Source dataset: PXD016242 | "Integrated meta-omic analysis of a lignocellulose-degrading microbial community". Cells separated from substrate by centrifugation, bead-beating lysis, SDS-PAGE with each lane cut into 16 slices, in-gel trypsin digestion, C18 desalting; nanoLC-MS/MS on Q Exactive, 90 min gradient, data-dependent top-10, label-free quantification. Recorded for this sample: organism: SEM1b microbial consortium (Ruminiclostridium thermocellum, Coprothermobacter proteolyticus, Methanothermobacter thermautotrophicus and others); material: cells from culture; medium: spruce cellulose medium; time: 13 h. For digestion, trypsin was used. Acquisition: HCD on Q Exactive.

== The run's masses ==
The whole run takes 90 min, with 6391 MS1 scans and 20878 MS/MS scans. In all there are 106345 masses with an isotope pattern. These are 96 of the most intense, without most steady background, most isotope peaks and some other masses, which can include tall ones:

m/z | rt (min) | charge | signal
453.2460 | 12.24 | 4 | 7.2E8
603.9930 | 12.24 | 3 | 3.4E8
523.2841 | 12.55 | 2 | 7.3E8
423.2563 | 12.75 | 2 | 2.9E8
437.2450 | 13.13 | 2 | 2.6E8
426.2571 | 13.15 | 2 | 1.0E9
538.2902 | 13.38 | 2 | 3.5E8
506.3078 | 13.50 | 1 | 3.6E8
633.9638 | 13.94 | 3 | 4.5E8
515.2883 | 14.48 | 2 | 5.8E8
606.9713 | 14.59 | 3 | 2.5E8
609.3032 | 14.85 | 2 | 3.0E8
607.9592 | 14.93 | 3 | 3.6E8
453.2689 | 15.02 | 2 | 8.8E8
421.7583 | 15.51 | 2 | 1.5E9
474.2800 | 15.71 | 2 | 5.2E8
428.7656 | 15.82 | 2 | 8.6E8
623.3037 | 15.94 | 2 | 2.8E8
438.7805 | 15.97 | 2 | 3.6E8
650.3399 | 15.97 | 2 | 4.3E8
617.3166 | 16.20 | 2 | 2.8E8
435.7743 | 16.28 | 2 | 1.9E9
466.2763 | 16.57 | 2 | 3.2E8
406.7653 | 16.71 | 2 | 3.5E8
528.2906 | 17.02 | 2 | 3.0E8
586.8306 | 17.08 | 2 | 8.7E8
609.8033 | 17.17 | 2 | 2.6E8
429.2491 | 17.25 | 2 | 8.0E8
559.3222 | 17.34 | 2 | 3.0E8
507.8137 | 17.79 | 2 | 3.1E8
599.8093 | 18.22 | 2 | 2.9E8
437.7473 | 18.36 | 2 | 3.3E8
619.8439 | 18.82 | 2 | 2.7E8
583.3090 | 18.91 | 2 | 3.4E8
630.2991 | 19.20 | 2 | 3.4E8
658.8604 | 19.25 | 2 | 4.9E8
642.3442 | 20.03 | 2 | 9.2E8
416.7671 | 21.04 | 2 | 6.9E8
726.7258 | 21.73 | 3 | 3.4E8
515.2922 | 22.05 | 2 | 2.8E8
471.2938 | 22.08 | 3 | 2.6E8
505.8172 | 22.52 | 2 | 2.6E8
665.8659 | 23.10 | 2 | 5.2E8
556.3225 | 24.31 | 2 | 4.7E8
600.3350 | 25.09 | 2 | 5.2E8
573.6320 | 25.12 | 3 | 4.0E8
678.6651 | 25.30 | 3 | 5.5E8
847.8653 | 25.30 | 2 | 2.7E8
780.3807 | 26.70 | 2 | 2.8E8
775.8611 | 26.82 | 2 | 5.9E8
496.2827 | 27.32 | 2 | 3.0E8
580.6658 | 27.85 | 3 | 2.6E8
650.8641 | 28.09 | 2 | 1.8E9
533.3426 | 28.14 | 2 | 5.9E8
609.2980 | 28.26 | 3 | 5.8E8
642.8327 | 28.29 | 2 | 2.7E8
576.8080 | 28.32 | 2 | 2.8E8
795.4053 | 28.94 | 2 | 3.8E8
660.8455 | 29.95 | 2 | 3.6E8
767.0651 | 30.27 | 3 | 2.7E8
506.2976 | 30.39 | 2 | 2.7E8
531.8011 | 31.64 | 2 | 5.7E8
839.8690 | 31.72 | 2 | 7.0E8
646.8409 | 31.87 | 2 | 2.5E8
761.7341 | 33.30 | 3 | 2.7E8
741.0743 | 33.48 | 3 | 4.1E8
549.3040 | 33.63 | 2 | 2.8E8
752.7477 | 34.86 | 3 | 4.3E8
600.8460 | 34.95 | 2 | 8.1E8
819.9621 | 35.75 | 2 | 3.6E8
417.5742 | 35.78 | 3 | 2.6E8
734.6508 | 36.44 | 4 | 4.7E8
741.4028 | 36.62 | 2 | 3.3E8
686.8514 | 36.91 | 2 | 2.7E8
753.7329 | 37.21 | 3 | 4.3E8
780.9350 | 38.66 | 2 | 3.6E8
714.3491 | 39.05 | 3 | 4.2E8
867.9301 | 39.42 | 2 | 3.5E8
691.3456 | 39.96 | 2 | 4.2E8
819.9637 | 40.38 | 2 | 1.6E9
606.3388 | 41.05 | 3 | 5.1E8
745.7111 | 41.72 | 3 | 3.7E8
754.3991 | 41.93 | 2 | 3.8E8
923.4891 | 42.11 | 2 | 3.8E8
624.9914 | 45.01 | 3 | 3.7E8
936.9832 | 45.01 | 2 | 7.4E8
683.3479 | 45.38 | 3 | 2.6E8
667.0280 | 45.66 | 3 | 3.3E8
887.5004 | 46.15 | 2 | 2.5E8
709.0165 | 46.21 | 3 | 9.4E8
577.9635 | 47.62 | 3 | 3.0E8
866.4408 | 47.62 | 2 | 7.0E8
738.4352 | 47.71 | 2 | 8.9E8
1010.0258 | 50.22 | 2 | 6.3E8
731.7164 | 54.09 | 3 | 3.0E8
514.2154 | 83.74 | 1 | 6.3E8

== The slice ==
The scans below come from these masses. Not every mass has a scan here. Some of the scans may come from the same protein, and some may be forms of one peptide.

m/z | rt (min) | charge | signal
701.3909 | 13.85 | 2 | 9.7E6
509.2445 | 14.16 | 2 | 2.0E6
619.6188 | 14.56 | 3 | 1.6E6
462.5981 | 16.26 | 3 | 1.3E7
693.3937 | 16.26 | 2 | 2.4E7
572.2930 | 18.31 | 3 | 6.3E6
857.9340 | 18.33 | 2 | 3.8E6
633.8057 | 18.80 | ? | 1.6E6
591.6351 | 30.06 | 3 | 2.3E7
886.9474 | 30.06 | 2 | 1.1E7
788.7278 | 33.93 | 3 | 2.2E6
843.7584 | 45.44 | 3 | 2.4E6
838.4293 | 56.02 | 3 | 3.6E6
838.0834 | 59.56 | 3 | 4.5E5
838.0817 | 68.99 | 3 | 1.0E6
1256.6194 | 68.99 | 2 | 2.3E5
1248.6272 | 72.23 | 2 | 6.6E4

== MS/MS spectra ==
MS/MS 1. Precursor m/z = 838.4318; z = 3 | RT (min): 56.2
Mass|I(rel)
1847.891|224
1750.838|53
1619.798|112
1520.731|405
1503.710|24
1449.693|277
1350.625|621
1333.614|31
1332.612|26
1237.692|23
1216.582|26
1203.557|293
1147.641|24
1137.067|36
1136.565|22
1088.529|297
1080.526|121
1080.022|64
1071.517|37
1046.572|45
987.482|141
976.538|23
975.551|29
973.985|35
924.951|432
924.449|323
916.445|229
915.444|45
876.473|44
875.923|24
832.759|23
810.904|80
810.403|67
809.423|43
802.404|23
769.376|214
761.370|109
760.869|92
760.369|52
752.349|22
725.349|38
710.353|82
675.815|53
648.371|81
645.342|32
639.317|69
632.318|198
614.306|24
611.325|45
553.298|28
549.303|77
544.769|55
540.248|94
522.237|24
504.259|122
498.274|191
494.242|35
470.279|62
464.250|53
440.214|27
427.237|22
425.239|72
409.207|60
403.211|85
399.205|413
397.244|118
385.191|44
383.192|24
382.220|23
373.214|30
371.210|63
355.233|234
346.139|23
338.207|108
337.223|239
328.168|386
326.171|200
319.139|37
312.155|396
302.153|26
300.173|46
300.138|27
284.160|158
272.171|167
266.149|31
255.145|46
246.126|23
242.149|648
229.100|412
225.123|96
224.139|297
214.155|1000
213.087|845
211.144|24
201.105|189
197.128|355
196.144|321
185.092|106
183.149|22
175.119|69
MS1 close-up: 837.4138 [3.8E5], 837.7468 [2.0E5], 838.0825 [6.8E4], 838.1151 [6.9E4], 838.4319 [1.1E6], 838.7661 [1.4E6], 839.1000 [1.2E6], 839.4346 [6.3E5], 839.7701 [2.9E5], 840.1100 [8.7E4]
Annotation:
175.119 y1
183.149 internal LP-CO
185.092 internal PD-CO
197.128 internal VP
201.105 internal PM-CO
211.144 internal LP
213.087 internal PD
214.155 a2
224.139 b2-H2O
225.123 b2-NH3
229.100 internal PM
242.149 b2
255.145 y2-NH3
272.171 y2
302.153 internal MVA
312.155 internal PDV
326.171 internal LPD
328.168 internal VPM
337.223 b3-H2O
338.207 b3-NH3
355.233 b3
385.191 y6²⁺
399.205 internal PMVA
403.211 y3
409.207 internal PDVP
425.239 internal LPDV
427.237 internal VPMV
494.242 y8²⁺
498.274 internal PMVAV
504.259 y4
540.248 internal PDVPM
544.769 y9²⁺
549.303 b5-H2O
614.306 y5-H2O
632.318 y5
639.317 internal PDVPMV
645.342 internal PMVAVF
648.371 b6-H2O
675.815 y11²⁺
725.349 y12²⁺
752.349 y6-NH3
760.869 y13²⁺
761.370 y13²⁺ 13C
769.376 y6
810.403 y14²⁺
810.904 y14²⁺ 13C
875.923 y15²⁺
915.444 y16-H2O²⁺
916.445 y7
924.449 y16²⁺
924.951 y16²⁺ 13C
973.985 y17²⁺
987.482 y8
1046.572 b10-H2O
1080.022 y19²⁺
1080.526 y19²⁺ 13C
1088.529 y9
1136.565 y20²⁺
1137.067 y20²⁺ 13C
1203.557 y10
1332.612 y11-H2O
1333.614 y11-H2O 13C
1350.625 y11
1449.693 y12
1503.710 y13-NH3
1520.731 y13
1619.798 y14
1750.838 y15
1847.891 y16
Best hit: QILPDVPMVAVFDTAFHQTMPR [0.99]

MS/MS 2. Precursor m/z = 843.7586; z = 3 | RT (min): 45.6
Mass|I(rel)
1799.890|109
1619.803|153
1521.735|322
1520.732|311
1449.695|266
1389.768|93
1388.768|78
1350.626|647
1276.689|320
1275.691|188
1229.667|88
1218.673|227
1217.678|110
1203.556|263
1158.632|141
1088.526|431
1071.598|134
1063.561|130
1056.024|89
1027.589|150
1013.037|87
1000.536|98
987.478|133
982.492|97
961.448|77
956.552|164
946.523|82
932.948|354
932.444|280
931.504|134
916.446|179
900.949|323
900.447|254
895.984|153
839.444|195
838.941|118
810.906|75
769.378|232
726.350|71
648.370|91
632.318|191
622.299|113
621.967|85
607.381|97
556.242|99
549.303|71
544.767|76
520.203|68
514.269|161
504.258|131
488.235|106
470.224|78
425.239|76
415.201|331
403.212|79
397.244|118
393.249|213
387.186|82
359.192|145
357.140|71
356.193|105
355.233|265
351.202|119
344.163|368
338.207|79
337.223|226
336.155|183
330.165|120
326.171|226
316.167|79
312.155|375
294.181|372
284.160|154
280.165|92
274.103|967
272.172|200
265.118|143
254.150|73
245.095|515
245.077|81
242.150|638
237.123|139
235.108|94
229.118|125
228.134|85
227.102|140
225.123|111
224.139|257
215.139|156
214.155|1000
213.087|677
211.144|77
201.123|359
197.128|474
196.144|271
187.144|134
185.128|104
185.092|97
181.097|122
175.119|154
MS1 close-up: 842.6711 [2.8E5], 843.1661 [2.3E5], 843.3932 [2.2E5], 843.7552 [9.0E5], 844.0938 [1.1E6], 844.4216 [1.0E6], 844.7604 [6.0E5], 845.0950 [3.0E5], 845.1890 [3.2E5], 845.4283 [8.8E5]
Compared with scan 1, the neutral mass is about 15.98 Da heavier. Recurring here: scan 1's y8, y9, y9²⁺, y10, y11, y12, y13 and y14. Shifted by that mass, divided by the ion's charge: that scan's y16²⁺ to 932.444.
Annotation:
175.119 y1
214.155 a2
224.139 b2-H2O
225.123 b2-NH3
242.150 b2
272.172 y2
312.155 internal PDV
326.171 internal LPD
337.223 b3-H2O
338.207 b3-NH3
344.163 internal VPM(ox)
355.233 b3
403.212 y3
415.201 internal PM(ox)VA
425.239 internal LPDV
504.258 y4
514.269 internal PM(ox)VAV
544.767 y9²⁺
549.303 b5-H2O
556.242 internal PDVPM(ox)
632.318 y5
648.370 b6-H2O
769.378 y6
900.447 y16-CH4SO²⁺
900.949 y16-CH4SO²⁺ 13C
916.446 y7
932.444 y16²⁺
932.948 y16²⁺ 13C
987.478 y8
1088.526 y9
1203.556 y10
1350.626 y11
1449.695 y12
1520.732 y13
1521.735 y13 13C
1619.803 y14
1799.890 y16-CH4SO
Best hit: QILPDVPM(ox)VAVFDTAFHQTMPR [0.99]

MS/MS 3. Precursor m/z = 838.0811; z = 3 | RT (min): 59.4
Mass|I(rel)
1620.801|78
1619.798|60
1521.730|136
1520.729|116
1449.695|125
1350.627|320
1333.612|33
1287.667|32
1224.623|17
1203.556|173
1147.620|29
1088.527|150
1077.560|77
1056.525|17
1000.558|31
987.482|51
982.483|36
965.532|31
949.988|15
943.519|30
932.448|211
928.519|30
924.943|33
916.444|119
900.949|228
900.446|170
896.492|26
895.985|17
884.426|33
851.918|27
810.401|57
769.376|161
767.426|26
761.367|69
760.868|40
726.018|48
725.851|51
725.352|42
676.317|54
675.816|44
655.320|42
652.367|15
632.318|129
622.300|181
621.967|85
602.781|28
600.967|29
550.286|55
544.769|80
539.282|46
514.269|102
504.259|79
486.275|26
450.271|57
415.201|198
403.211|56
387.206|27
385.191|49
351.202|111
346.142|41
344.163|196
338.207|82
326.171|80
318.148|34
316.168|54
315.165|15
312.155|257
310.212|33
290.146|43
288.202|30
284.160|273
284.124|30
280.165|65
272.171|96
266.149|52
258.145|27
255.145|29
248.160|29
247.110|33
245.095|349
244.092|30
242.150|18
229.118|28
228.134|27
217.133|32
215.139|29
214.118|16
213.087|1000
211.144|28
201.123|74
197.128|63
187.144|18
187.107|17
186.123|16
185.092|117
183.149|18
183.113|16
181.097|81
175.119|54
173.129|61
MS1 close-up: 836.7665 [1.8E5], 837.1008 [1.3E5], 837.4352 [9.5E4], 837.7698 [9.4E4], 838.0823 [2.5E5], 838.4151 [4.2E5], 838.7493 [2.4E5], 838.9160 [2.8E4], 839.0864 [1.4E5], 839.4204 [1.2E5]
Compared with scan 2, this peptide measures about 17.03 Da lighter. Recurring here: that scan's y9, y9²⁺, y10, y11, y12, y13, y14 and y16²⁺. Shifted by that mass: that scan's b3 to 338.207.
Annotation:
175.119 y1
197.128 a2
255.145 y2-NH3
272.171 y2
310.212 a3
312.155 internal PDV
318.148 internal M(ox)VA
326.171 internal LPD
338.207 b3
344.163 internal VPM(ox)
385.191 y6²⁺
403.211 y3
415.201 internal PM(ox)VA
504.259 y4
514.269 internal PM(ox)VAV
544.769 y9²⁺
550.286 b5
632.318 y5
675.816 y11²⁺
676.317 y11²⁺ 13C
725.352 y12²⁺
725.851 y12²⁺ 13C
760.868 y13²⁺
761.367 y13²⁺ 13C
769.376 y6
810.401 y14²⁺
900.446 y16-CH4SO²⁺
900.949 y16-CH4SO²⁺ 13C
916.444 y7
928.519 b9-CH4SO
932.448 y16²⁺
987.482 y8
1088.527 y9
1203.556 y10
1350.627 y11
1449.695 y12
1520.729 y13
1521.730 y13 13C
1619.798 y14
1620.801 y14 13C
Best hit: (pyro)-QILPDVPM(ox)VAVFDTAFHQTMPR [0.99]

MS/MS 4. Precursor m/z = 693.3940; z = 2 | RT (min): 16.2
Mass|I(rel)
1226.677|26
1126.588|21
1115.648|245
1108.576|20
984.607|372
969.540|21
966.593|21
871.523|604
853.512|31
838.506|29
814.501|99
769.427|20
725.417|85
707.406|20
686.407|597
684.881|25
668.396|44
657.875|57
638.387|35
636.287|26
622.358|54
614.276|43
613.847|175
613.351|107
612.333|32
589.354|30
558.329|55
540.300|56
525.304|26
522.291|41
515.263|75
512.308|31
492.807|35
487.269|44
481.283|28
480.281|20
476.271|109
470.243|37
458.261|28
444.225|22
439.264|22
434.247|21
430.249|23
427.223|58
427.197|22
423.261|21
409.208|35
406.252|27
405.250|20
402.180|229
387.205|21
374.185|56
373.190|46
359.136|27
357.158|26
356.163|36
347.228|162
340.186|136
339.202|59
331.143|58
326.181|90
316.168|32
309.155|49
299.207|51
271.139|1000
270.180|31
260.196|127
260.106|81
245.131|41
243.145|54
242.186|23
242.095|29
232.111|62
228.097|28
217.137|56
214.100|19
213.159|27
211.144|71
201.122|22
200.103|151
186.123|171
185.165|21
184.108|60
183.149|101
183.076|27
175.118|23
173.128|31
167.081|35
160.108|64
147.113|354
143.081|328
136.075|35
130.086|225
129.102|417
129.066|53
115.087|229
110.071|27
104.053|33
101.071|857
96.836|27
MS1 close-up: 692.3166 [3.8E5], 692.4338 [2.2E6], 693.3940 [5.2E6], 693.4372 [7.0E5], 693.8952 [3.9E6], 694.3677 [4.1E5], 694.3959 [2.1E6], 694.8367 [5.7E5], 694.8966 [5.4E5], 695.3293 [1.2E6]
Annotation:
101.071 Imm-Q
104.053 Imm-M
115.087 a2
129.102 y1-H2O
130.086 y1-NH3
143.081 b2
147.113 y1
173.128 internal SL-CO
183.149 internal PI-CO
186.123 internal GK
200.103 internal AQ
201.122 internal SL
211.144 internal PI
217.137 internal ML-CO
232.111 internal QM-CO
242.186 y2-H2O
243.145 a3
245.131 internal ML
260.106 internal QM
260.196 y2
271.139 b3
299.207 internal LGK
331.143 internal AQM
340.186 internal PIE
347.228 y3
373.190 internal QML
374.185 a4
402.180 b4
430.249 internal MLGK
444.225 internal AQML
458.261 y4-H2O
476.271 y4
487.269 a5
492.807 y9²⁺
515.263 b5
540.300 internal PIESL
558.329 y10²⁺
589.354 y5
613.351 y11-H2O²⁺
613.847 y11-NH3²⁺
622.358 y11²⁺
657.875 y12²⁺
668.396 y6-H2O
684.881 precursor-NH3²⁺
686.407 y6
814.501 y7
853.512 y8-H2O
871.523 y8
966.593 y9-H2O
984.607 y9
1108.576 b11-H2O
1115.648 y10
1126.588 b11
1226.677 y11-NH3
Best hit: AAQMLGKPIESLK [0.99]

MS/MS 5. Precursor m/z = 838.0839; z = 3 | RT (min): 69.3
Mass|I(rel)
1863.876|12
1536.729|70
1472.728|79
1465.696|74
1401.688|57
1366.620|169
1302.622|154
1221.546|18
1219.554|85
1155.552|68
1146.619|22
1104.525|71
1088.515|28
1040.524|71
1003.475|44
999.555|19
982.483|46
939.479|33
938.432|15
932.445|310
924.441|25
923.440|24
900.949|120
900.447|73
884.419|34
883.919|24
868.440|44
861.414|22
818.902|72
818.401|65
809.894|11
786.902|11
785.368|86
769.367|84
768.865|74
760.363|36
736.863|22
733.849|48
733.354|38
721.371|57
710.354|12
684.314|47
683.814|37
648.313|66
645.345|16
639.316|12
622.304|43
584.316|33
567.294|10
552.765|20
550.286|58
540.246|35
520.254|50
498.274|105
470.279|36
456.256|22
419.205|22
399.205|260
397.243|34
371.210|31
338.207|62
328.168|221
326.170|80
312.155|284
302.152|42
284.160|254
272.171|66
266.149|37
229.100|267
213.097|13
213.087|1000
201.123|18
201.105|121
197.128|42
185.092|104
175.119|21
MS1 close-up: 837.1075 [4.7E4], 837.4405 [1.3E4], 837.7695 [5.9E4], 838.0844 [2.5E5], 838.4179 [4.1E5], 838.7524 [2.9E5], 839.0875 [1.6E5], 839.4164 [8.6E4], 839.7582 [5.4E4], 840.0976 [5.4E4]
Same precursor as scan 3, but 10 min later. A modification may sit on another residue here, which would move the fragments between the two sites. Shared peaks include that scan's b3, b5, y1 and y2.
Annotation:
175.119 y1
197.128 a2
272.171 y2
302.152 internal MVA
312.155 internal PDV
326.170 internal LPD
328.168 internal VPM
338.207 b3
399.205 internal PMVA
419.205 y3
456.256 y4-CH4SO
498.274 internal PMVAV
520.254 y4
540.246 internal PDVPM
550.286 b5
552.765 y9²⁺
584.316 y5-CH4SO
639.316 internal PDVPMV
645.345 internal PMVAVF
648.313 y5
683.814 y11²⁺
684.314 y11²⁺ 13C
721.371 y6-CH4SO
733.354 y12²⁺
733.849 y12²⁺ 13C
736.863 y13-CH4SO²⁺
768.865 y13²⁺
769.367 y13²⁺ 13C
785.368 y6
818.401 y14²⁺
818.902 y14²⁺ 13C
868.440 y7-CH4SO
883.919 y15²⁺
884.419 y15²⁺ 13C
923.440 y16-H2O²⁺
932.445 y7
939.479 y8-CH4SO
1003.475 y8
1040.524 y9-CH4SO
1104.525 y9
1146.619 b11
1155.552 y10-CH4SO
1219.554 y10
1302.622 y11-CH4SO
1366.620 y11
1401.688 y12-CH4SO
1465.696 y12
1472.728 y13-CH4SO
1536.729 y13
1863.876 y16
Best hit: (pyro)-QILPDVPMVAVFDTAFHQTM(ox)PR [0.99]

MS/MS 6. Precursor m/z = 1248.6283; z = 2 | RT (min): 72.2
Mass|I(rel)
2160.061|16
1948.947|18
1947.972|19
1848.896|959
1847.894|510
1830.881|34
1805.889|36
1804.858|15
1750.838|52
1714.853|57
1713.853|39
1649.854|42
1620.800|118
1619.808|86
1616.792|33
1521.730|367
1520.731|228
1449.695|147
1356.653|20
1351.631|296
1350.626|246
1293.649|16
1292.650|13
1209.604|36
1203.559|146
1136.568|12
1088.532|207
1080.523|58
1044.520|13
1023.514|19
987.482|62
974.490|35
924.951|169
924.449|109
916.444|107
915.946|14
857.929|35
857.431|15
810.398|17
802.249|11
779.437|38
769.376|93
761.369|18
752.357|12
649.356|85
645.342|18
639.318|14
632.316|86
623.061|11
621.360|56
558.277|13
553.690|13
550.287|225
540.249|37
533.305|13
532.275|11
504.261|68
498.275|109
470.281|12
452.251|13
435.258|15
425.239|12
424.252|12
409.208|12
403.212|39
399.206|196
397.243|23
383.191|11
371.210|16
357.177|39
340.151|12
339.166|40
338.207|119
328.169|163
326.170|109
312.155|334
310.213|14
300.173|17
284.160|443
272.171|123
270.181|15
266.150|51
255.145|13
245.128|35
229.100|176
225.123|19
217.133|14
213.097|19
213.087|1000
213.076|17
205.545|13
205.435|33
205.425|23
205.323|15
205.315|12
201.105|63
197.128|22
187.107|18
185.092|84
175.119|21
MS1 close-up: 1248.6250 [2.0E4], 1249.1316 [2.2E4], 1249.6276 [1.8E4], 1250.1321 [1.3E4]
Relative to scan 3, this peptide measures about 15.98 Da lighter. Shared peaks include scan 3's y8, y9, y10, y11, y12, y13, y14 and y14²⁺. Moved by the same mass, divided by the ion's charge: that scan's y16²⁺ to 924.449.
Annotation:
175.119 y1
197.128 a2
225.123 b2
255.145 y2-NH3
270.181 internal VAV
272.171 y2
310.213 a3
312.155 internal PDV
326.170 internal LPD
328.169 internal VPM
338.207 b3
399.206 internal PMVA
403.212 y3
409.208 internal PDVP
425.239 internal LPDV
435.258 b4
498.275 internal PMVAV
504.261 y4
532.275 b5-H2O
540.249 internal PDVPM
550.287 b5
621.360 a6
632.316 y5
639.318 internal PDVPMV
645.342 internal PMVAVF
649.356 b6
752.357 y6-NH3
769.376 y6
810.398 y14²⁺
916.444 y7
924.449 y16²⁺
924.951 y16²⁺ 13C
987.482 y8
1088.532 y9
1136.568 y20²⁺
1203.559 y10
1350.626 y11
1351.631 y11 13C
1449.695 y12
1520.731 y13
1521.730 y13 13C
1619.808 y14
1620.800 y14 13C
1750.838 y15
1830.881 y16-NH3
1847.894 y16
1848.896 y16 13C
Best hit: (pyro)-QILPDVPMVAVFDTAFHQTMPR [0.99]

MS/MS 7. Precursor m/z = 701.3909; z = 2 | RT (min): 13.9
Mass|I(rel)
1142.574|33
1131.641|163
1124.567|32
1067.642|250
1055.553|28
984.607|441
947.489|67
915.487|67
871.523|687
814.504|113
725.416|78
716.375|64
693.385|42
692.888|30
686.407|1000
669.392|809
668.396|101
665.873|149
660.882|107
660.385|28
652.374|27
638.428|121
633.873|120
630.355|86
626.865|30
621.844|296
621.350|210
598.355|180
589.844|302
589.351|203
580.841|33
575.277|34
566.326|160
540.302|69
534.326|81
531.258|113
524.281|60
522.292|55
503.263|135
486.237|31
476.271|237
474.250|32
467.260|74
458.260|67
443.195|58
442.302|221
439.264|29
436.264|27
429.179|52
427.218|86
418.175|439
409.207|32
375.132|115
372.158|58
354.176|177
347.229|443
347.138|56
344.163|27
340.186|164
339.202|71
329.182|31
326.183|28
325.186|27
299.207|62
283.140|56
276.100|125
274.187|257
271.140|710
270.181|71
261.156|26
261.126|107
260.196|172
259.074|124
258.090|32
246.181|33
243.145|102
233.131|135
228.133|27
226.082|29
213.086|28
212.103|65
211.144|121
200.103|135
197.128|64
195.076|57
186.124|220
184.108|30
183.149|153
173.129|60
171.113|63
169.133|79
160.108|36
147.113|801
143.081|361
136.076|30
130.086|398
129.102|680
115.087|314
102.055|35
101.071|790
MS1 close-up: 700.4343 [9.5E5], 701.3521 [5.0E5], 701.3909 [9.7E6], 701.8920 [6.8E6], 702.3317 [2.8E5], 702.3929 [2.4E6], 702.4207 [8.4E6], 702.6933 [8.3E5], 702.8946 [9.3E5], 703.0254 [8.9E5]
Relative to scan 4, the neutral mass is about 15.99 Da heavier. Recurring here: that scan's y2, y3, y4, y5, y6, y7, y8 and y9. Moved by the same mass, divided by the ion's charge: scan 4's b4 to 418.175, b5 to 531.258, y10 to 1131.641, y10²⁺ to 566.326, y11²⁺ to 630.355.
Annotation:
101.071 Imm-Q
102.055 Imm-E
115.087 a2
129.102 y1-H2O
130.086 y1-NH3
143.081 b2
147.113 y1
171.113 internal LG
183.149 internal PI-CO
186.124 internal GK
200.103 internal AQ
211.144 internal PI
233.131 internal M(ox)L-CO
243.145 a3
260.196 y2
261.126 internal M(ox)L
271.140 b3
276.100 internal QM(ox)
299.207 internal LGK
340.186 internal PIE
347.138 internal AQM(ox)
347.229 y3
354.176 b4-CH4SO
418.175 b4
427.218 internal PIES
436.264 y8²⁺
458.260 y4-H2O
467.260 b5-CH4SO
476.271 y4
503.263 a5
524.281 b6-CH4SO
531.258 b5
534.326 y10-CH4SO²⁺
540.302 internal PIESL
566.326 y10²⁺
589.351 y5
598.355 y11-CH4SO²⁺
621.350 y11-H2O²⁺
621.844 y11-NH3²⁺
630.355 y11²⁺
633.873 y12-CH4SO²⁺
652.374 b7-CH4SO
665.873 y12²⁺
668.396 y6-H2O
669.392 precursor-CH4SO²⁺
686.407 y6
716.375 b7
814.504 y7
871.523 y8
984.607 y9
1055.553 b10
1067.642 y10-CH4SO
1124.567 b11-H2O
1131.641 y10
Best hit: AAQM(ox)LGKPIESLK [0.99]

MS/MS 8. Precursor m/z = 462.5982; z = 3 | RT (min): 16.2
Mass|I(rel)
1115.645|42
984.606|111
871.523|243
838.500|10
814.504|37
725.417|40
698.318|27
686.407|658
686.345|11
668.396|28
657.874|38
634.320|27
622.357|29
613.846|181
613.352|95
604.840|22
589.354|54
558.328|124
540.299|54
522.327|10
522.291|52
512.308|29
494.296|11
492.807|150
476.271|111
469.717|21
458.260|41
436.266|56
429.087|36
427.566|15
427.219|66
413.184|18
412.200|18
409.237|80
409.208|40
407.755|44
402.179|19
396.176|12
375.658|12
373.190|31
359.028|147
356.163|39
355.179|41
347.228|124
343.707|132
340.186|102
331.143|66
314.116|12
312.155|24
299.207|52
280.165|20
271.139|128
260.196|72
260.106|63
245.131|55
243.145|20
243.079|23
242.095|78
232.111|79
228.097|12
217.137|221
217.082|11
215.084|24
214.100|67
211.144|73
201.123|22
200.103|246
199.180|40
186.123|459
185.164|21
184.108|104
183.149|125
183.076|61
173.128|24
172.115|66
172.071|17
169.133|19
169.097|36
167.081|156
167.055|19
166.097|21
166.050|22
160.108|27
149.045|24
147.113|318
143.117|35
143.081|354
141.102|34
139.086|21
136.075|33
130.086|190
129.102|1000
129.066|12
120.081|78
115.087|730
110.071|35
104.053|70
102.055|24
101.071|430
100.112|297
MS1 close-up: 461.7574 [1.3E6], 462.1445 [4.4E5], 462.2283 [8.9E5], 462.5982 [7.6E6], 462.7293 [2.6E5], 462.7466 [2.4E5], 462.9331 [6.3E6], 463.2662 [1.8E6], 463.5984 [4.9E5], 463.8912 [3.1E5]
Same neutral mass as scan 4, at another charge and at about the same time. The peaks in common include that scan's y7, y8, y9, y9²⁺, y10, y10²⁺, y11²⁺ and y12²⁺.
Annotation:
101.071 Imm-Q
102.055 Imm-E
104.053 Imm-M
115.087 a2
129.102 y1-H2O
130.086 y1-NH3
143.081 b2
147.113 y1
173.128 internal SL-CO
183.149 internal PI-CO
186.123 internal GK
200.103 internal AQ
201.123 internal SL
211.144 internal PI
217.082 internal ES
217.137 internal ML-CO
232.111 internal QM-CO
243.145 a3
245.131 internal ML
260.106 internal QM
260.196 y2
271.139 b3
299.207 internal LGK
331.143 internal AQM
340.186 internal PIE
343.707 y6²⁺
347.228 y3
373.190 internal QML
402.179 b4
407.755 y7²⁺
427.219 internal PIES
436.266 y8²⁺
458.260 y4-H2O
476.271 y4
492.807 y9²⁺
540.299 internal PIESL
558.328 y10²⁺
589.354 y5
613.352 y11-H2O²⁺
613.846 y11-NH3²⁺
622.357 y11²⁺
657.874 y12²⁺
668.396 y6-H2O
686.407 y6
814.504 y7
871.523 y8
984.606 y9
1115.645 y10
Best hit: AAQMLGKPIESLK [0.99]

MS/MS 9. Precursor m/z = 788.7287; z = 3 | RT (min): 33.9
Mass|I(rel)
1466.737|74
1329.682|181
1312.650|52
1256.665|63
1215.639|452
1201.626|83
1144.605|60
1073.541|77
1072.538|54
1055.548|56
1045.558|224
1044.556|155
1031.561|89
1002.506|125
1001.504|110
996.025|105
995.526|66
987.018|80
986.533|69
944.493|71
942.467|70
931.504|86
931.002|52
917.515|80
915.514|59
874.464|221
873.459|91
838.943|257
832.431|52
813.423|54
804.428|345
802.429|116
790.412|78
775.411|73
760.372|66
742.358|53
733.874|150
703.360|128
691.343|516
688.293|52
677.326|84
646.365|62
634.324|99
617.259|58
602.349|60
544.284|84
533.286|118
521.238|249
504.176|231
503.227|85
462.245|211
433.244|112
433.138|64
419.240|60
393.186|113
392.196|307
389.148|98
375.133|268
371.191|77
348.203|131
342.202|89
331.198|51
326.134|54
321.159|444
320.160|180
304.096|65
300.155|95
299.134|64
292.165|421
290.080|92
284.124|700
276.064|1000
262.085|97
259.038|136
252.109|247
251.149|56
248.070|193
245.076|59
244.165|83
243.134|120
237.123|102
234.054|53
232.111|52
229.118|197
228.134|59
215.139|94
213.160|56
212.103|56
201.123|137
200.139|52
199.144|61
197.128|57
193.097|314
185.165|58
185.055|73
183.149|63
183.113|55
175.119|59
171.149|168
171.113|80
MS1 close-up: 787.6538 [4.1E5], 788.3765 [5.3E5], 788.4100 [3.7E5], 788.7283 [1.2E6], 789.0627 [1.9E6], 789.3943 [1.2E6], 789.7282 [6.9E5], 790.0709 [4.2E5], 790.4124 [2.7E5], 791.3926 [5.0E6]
Annotation:
171.113 internal IG
200.139 internal NI-CO
201.123 internal VE-CO
212.103 internal NP
215.139 internal EL-CO
228.134 internal NI
229.118 internal VE
243.134 internal EL
248.070 a2
251.149 internal LH
252.109 internal HN
276.064 b2
299.134 internal NPS
300.155 internal GIE
321.159 y2
342.202 internal VEL
348.203 internal PLH
371.191 internal GIEA
375.133 b3
389.148 internal C(cam)VE
392.196 y3
419.240 internal APLH
462.245 internal PLHN
503.227 y4-H2O
504.176 b4
521.238 y4
617.259 b5
634.324 y5
688.293 b6
691.343 y6
733.874 y13²⁺
790.412 y14²⁺
804.428 y7
838.943 y15²⁺
874.464 y16²⁺
917.515 y8
931.002 y17²⁺
931.504 y17²⁺ 13C
987.018 y18-NH3²⁺
995.526 y18²⁺
996.025 y18²⁺ 13C
1031.561 y9
1215.639 y11
1312.650 y12-NH3
1329.682 y12
1466.737 y13
Best hit: DC(cam)VELAPLHNPSNIIGIEAC(pam)K [0.75]

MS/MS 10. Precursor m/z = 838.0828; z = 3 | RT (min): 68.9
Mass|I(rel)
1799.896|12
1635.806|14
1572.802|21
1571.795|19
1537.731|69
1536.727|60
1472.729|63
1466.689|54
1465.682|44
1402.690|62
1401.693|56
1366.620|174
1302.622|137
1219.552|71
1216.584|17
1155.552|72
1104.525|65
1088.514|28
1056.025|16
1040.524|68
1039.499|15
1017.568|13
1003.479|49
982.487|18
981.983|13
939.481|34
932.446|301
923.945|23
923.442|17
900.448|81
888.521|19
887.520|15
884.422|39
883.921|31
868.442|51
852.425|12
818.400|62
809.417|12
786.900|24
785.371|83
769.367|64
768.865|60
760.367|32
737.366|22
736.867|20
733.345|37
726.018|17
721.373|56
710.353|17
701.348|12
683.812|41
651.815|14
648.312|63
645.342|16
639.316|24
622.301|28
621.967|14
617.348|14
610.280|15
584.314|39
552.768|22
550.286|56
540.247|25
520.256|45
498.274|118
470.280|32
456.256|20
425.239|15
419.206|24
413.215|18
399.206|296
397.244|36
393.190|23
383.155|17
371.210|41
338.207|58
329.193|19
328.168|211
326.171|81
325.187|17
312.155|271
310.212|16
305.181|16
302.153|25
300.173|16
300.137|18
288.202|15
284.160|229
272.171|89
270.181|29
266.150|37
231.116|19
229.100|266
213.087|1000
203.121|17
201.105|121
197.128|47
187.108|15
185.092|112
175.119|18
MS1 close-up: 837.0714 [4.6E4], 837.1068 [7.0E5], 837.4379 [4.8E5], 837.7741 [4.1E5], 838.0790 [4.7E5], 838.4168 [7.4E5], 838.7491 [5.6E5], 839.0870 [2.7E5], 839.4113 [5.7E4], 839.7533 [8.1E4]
Same precursor as scan 5 and at about the same time. The peaks in common include scan 5's y11, y11²⁺, y12, y12²⁺, y13, y13²⁺, y14²⁺ and y15²⁺.
Annotation:
175.119 y1
197.128 a2
270.181 internal VAV
272.171 y2
302.153 internal MVA
310.212 a3
312.155 internal PDV
326.171 internal LPD
328.168 internal VPM
338.207 b3
393.190 y6²⁺
399.206 internal PMVA
419.206 y3
425.239 internal LPDV
456.256 y4-CH4SO
498.274 internal PMVAV
520.256 y4
540.247 internal PDVPM
550.286 b5
552.768 y9²⁺
584.314 y5-CH4SO
610.280 y10²⁺
639.316 internal PDVPMV
645.342 internal PMVAVF
648.312 y5
651.815 y11-CH4SO²⁺
683.812 y11²⁺
701.348 y12-CH4SO²⁺
721.373 y6-CH4SO
733.345 y12²⁺
736.867 y13-CH4SO²⁺
737.366 y13-CH4SO²⁺ 13C
768.865 y13²⁺
769.367 y13²⁺ 13C
785.371 y6
818.400 y14²⁺
868.442 y7-CH4SO
883.921 y15²⁺
884.422 y15²⁺ 13C
923.442 y16-H2O²⁺
923.945 y16-H2O²⁺ 13C
932.446 y7
939.481 y8-CH4SO
981.983 y17²⁺
982.487 y17²⁺ 13C
1003.479 y8
1039.499 y18²⁺
1040.524 y9-CH4SO
1104.525 y9
1155.552 y10-CH4SO
1219.552 y10
1302.622 y11-CH4SO
1366.620 y11
1401.693 y12-CH4SO
1402.690 y12-CH4SO 13C
1465.682 y12
1466.689 y12 13C
1472.729 y13-CH4SO
1536.727 y13
1537.731 y13 13C
1571.795 y14-CH4SO
1572.802 y14-CH4SO 13C
1635.806 y14
1799.896 y16-CH4SO
Best hit: (pyro)-QILPDVPMVAVFDTAFHQTM(ox)PR [0.99]

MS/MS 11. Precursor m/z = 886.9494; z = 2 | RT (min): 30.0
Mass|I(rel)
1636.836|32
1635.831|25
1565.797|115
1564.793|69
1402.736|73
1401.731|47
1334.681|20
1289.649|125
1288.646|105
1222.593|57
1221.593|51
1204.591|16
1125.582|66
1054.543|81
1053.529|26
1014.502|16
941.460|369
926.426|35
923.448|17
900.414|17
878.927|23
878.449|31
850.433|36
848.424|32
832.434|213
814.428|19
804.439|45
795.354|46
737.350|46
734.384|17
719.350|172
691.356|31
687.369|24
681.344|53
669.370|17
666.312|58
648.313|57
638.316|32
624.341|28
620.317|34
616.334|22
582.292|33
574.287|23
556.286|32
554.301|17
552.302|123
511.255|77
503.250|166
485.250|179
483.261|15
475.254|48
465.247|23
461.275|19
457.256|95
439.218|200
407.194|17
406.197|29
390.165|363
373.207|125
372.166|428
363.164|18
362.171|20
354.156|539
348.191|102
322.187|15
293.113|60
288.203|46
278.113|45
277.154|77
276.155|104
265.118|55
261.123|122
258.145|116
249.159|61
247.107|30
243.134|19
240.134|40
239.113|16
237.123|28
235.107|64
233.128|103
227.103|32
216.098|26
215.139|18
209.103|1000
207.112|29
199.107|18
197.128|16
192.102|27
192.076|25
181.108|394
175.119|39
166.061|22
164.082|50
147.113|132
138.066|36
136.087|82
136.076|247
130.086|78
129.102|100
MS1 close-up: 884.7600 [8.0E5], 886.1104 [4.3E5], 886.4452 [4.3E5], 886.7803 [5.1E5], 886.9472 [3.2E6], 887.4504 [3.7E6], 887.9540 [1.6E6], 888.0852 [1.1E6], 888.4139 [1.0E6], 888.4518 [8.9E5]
Annotation:
129.102 y1-H2O
130.086 y1-NH3
136.076 Imm-Y
147.113 y1
181.108 a2
207.112 internal AY-CO
209.103 b2
215.139 internal EI-CO
233.128 internal PY-CO
235.107 internal AY
243.134 internal EI
249.159 internal YI-CO
258.145 y2-H2O
261.123 internal PY
265.118 internal YE-CO
276.155 y2
277.154 internal YI
293.113 internal YE
348.191 internal AYI
354.156 b3-H2O
372.166 b3
390.165 internal PYE
406.197 internal YEI
439.218 y3
457.256 a4
461.275 internal IYAL
465.247 b8²⁺
485.250 b4
503.250 internal LPYE
511.255 internal AYIY
552.302 y4
620.317 a5
648.313 b5
666.312 internal PYEIY
681.344 y5
691.356 a6
719.350 b6
795.354 internal PYEIYE
804.439 a7
814.428 b7-H2O
832.434 b7
923.448 y7-H2O
941.460 y7
1054.543 y8
1125.582 y9
1221.593 b10
1222.593 b10 13C
1288.646 y10
1289.649 y10 13C
1334.681 b11
1401.731 y11
1402.736 y11 13C
1564.793 y12
1565.797 y12 13C
1635.831 y13
1636.836 y13 13C
Best hit: HAYIYALPYEIYEK [0.99]

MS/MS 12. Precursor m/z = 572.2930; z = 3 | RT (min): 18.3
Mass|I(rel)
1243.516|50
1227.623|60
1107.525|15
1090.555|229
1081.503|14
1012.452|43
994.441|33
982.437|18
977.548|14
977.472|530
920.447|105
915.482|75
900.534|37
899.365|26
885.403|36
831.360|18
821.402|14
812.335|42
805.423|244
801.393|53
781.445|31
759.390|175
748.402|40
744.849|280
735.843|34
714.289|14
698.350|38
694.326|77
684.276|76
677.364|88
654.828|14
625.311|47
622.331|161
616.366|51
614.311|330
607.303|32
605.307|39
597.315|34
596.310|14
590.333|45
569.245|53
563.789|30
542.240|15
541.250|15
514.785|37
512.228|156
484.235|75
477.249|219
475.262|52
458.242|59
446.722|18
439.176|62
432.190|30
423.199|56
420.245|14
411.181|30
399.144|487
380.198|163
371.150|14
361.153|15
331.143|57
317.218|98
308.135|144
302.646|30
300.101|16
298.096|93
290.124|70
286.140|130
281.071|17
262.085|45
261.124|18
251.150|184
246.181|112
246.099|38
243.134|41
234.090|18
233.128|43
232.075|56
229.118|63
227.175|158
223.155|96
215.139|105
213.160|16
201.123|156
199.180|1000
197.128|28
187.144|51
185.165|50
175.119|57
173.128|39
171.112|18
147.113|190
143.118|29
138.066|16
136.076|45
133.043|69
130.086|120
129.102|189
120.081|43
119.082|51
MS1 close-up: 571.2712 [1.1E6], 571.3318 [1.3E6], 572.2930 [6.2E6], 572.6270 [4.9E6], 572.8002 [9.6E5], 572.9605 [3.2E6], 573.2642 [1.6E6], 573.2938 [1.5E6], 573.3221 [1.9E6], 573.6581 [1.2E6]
Annotation:
129.102 y1-H2O
130.086 y1-NH3
133.043 Imm-C(cam)
143.118 internal LG-CO
147.113 y1
171.112 internal LG
173.128 internal SI-CO
187.144 internal IT-CO
197.128 internal IT-H2O
199.180 a2
201.123 internal SI
215.139 internal IT
223.155 internal HL-CO
227.175 b2
232.075 internal C(cam)A
234.090 internal TC(cam)-CO
246.181 y2
251.150 internal HL
262.085 internal TC(cam)
286.140 internal LGN(deam)
298.096 internal C(cam)H
317.218 y3
331.143 internal C(cam)AV
361.153 internal SIC(cam)
399.144 internal TC(cam)H
411.181 internal C(cam)HL
423.199 internal HLGN(deam)
432.190 internal ASIC(cam)
446.722 b8-H2O²⁺
477.249 y4
484.235 b9²⁺
512.228 internal ITC(cam)H
590.333 y5
597.315 a5
605.307 y12-H2O²⁺
607.303 b5-H2O
614.311 y12²⁺
625.311 b5
677.364 y6
694.326 y13²⁺
735.843 y14-H2O²⁺
744.849 y14²⁺
748.402 y7
801.393 y15²⁺
805.423 y8
920.447 y9
977.472 y10
1090.555 y11
1107.525 b11-H2O
1227.623 y12
Best hit: LITC(cam)HLGN(deam)GASIC(cam)AVK [0.99]

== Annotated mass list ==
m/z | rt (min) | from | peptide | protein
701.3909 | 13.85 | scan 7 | AAQM(ox)LGKPIESLK | ackA
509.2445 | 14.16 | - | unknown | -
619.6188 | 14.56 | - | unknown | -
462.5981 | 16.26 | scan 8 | AAQMLGKPIESLK | ackA
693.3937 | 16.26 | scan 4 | AAQMLGKPIESLK | ackA
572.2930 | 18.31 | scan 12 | LITC(cam)HLGN(deam)GASIC(cam)AVK | ackA
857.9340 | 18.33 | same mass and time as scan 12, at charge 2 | LITC(cam)HLGN(deam)GASIC(cam)AVK | ackA
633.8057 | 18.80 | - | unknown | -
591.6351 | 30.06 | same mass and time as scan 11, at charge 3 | HAYIYALPYEIYEK | ackA
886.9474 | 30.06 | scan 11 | HAYIYALPYEIYEK | ackA
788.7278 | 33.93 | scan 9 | DC(cam)VELAPLHNPSNIIGIEAC(pam)K (uncertain) | ackA, if the peptide is right
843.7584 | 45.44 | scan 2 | QILPDVPM(ox)VAVFDTAFHQTMPR | ackA
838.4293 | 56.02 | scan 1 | QILPDVPMVAVFDTAFHQTMPR | ackA
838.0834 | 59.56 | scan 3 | (pyro)-QILPDVPM(ox)VAVFDTAFHQTMPR | ackA
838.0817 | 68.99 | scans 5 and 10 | (pyro)-QILPDVPMVAVFDTAFHQTM(ox)PR | ackA
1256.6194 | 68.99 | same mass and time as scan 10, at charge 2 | (pyro)-QILPDVPMVAVFDTAFHQTM(ox)PR | ackA
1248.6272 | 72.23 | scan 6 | (pyro)-QILPDVPMVAVFDTAFHQTMPR | ackA

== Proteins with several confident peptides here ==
- Scans 1, 2, 3, 4, 5, 6, 7, 8, 10, 11 and 12: 4 peptides of Acetate kinase (ackA, O52594, Acetivibrio thermocellus). These scans cover residues 136-171 and 191-219 of its 399 residues. Scan 9 may belong here too.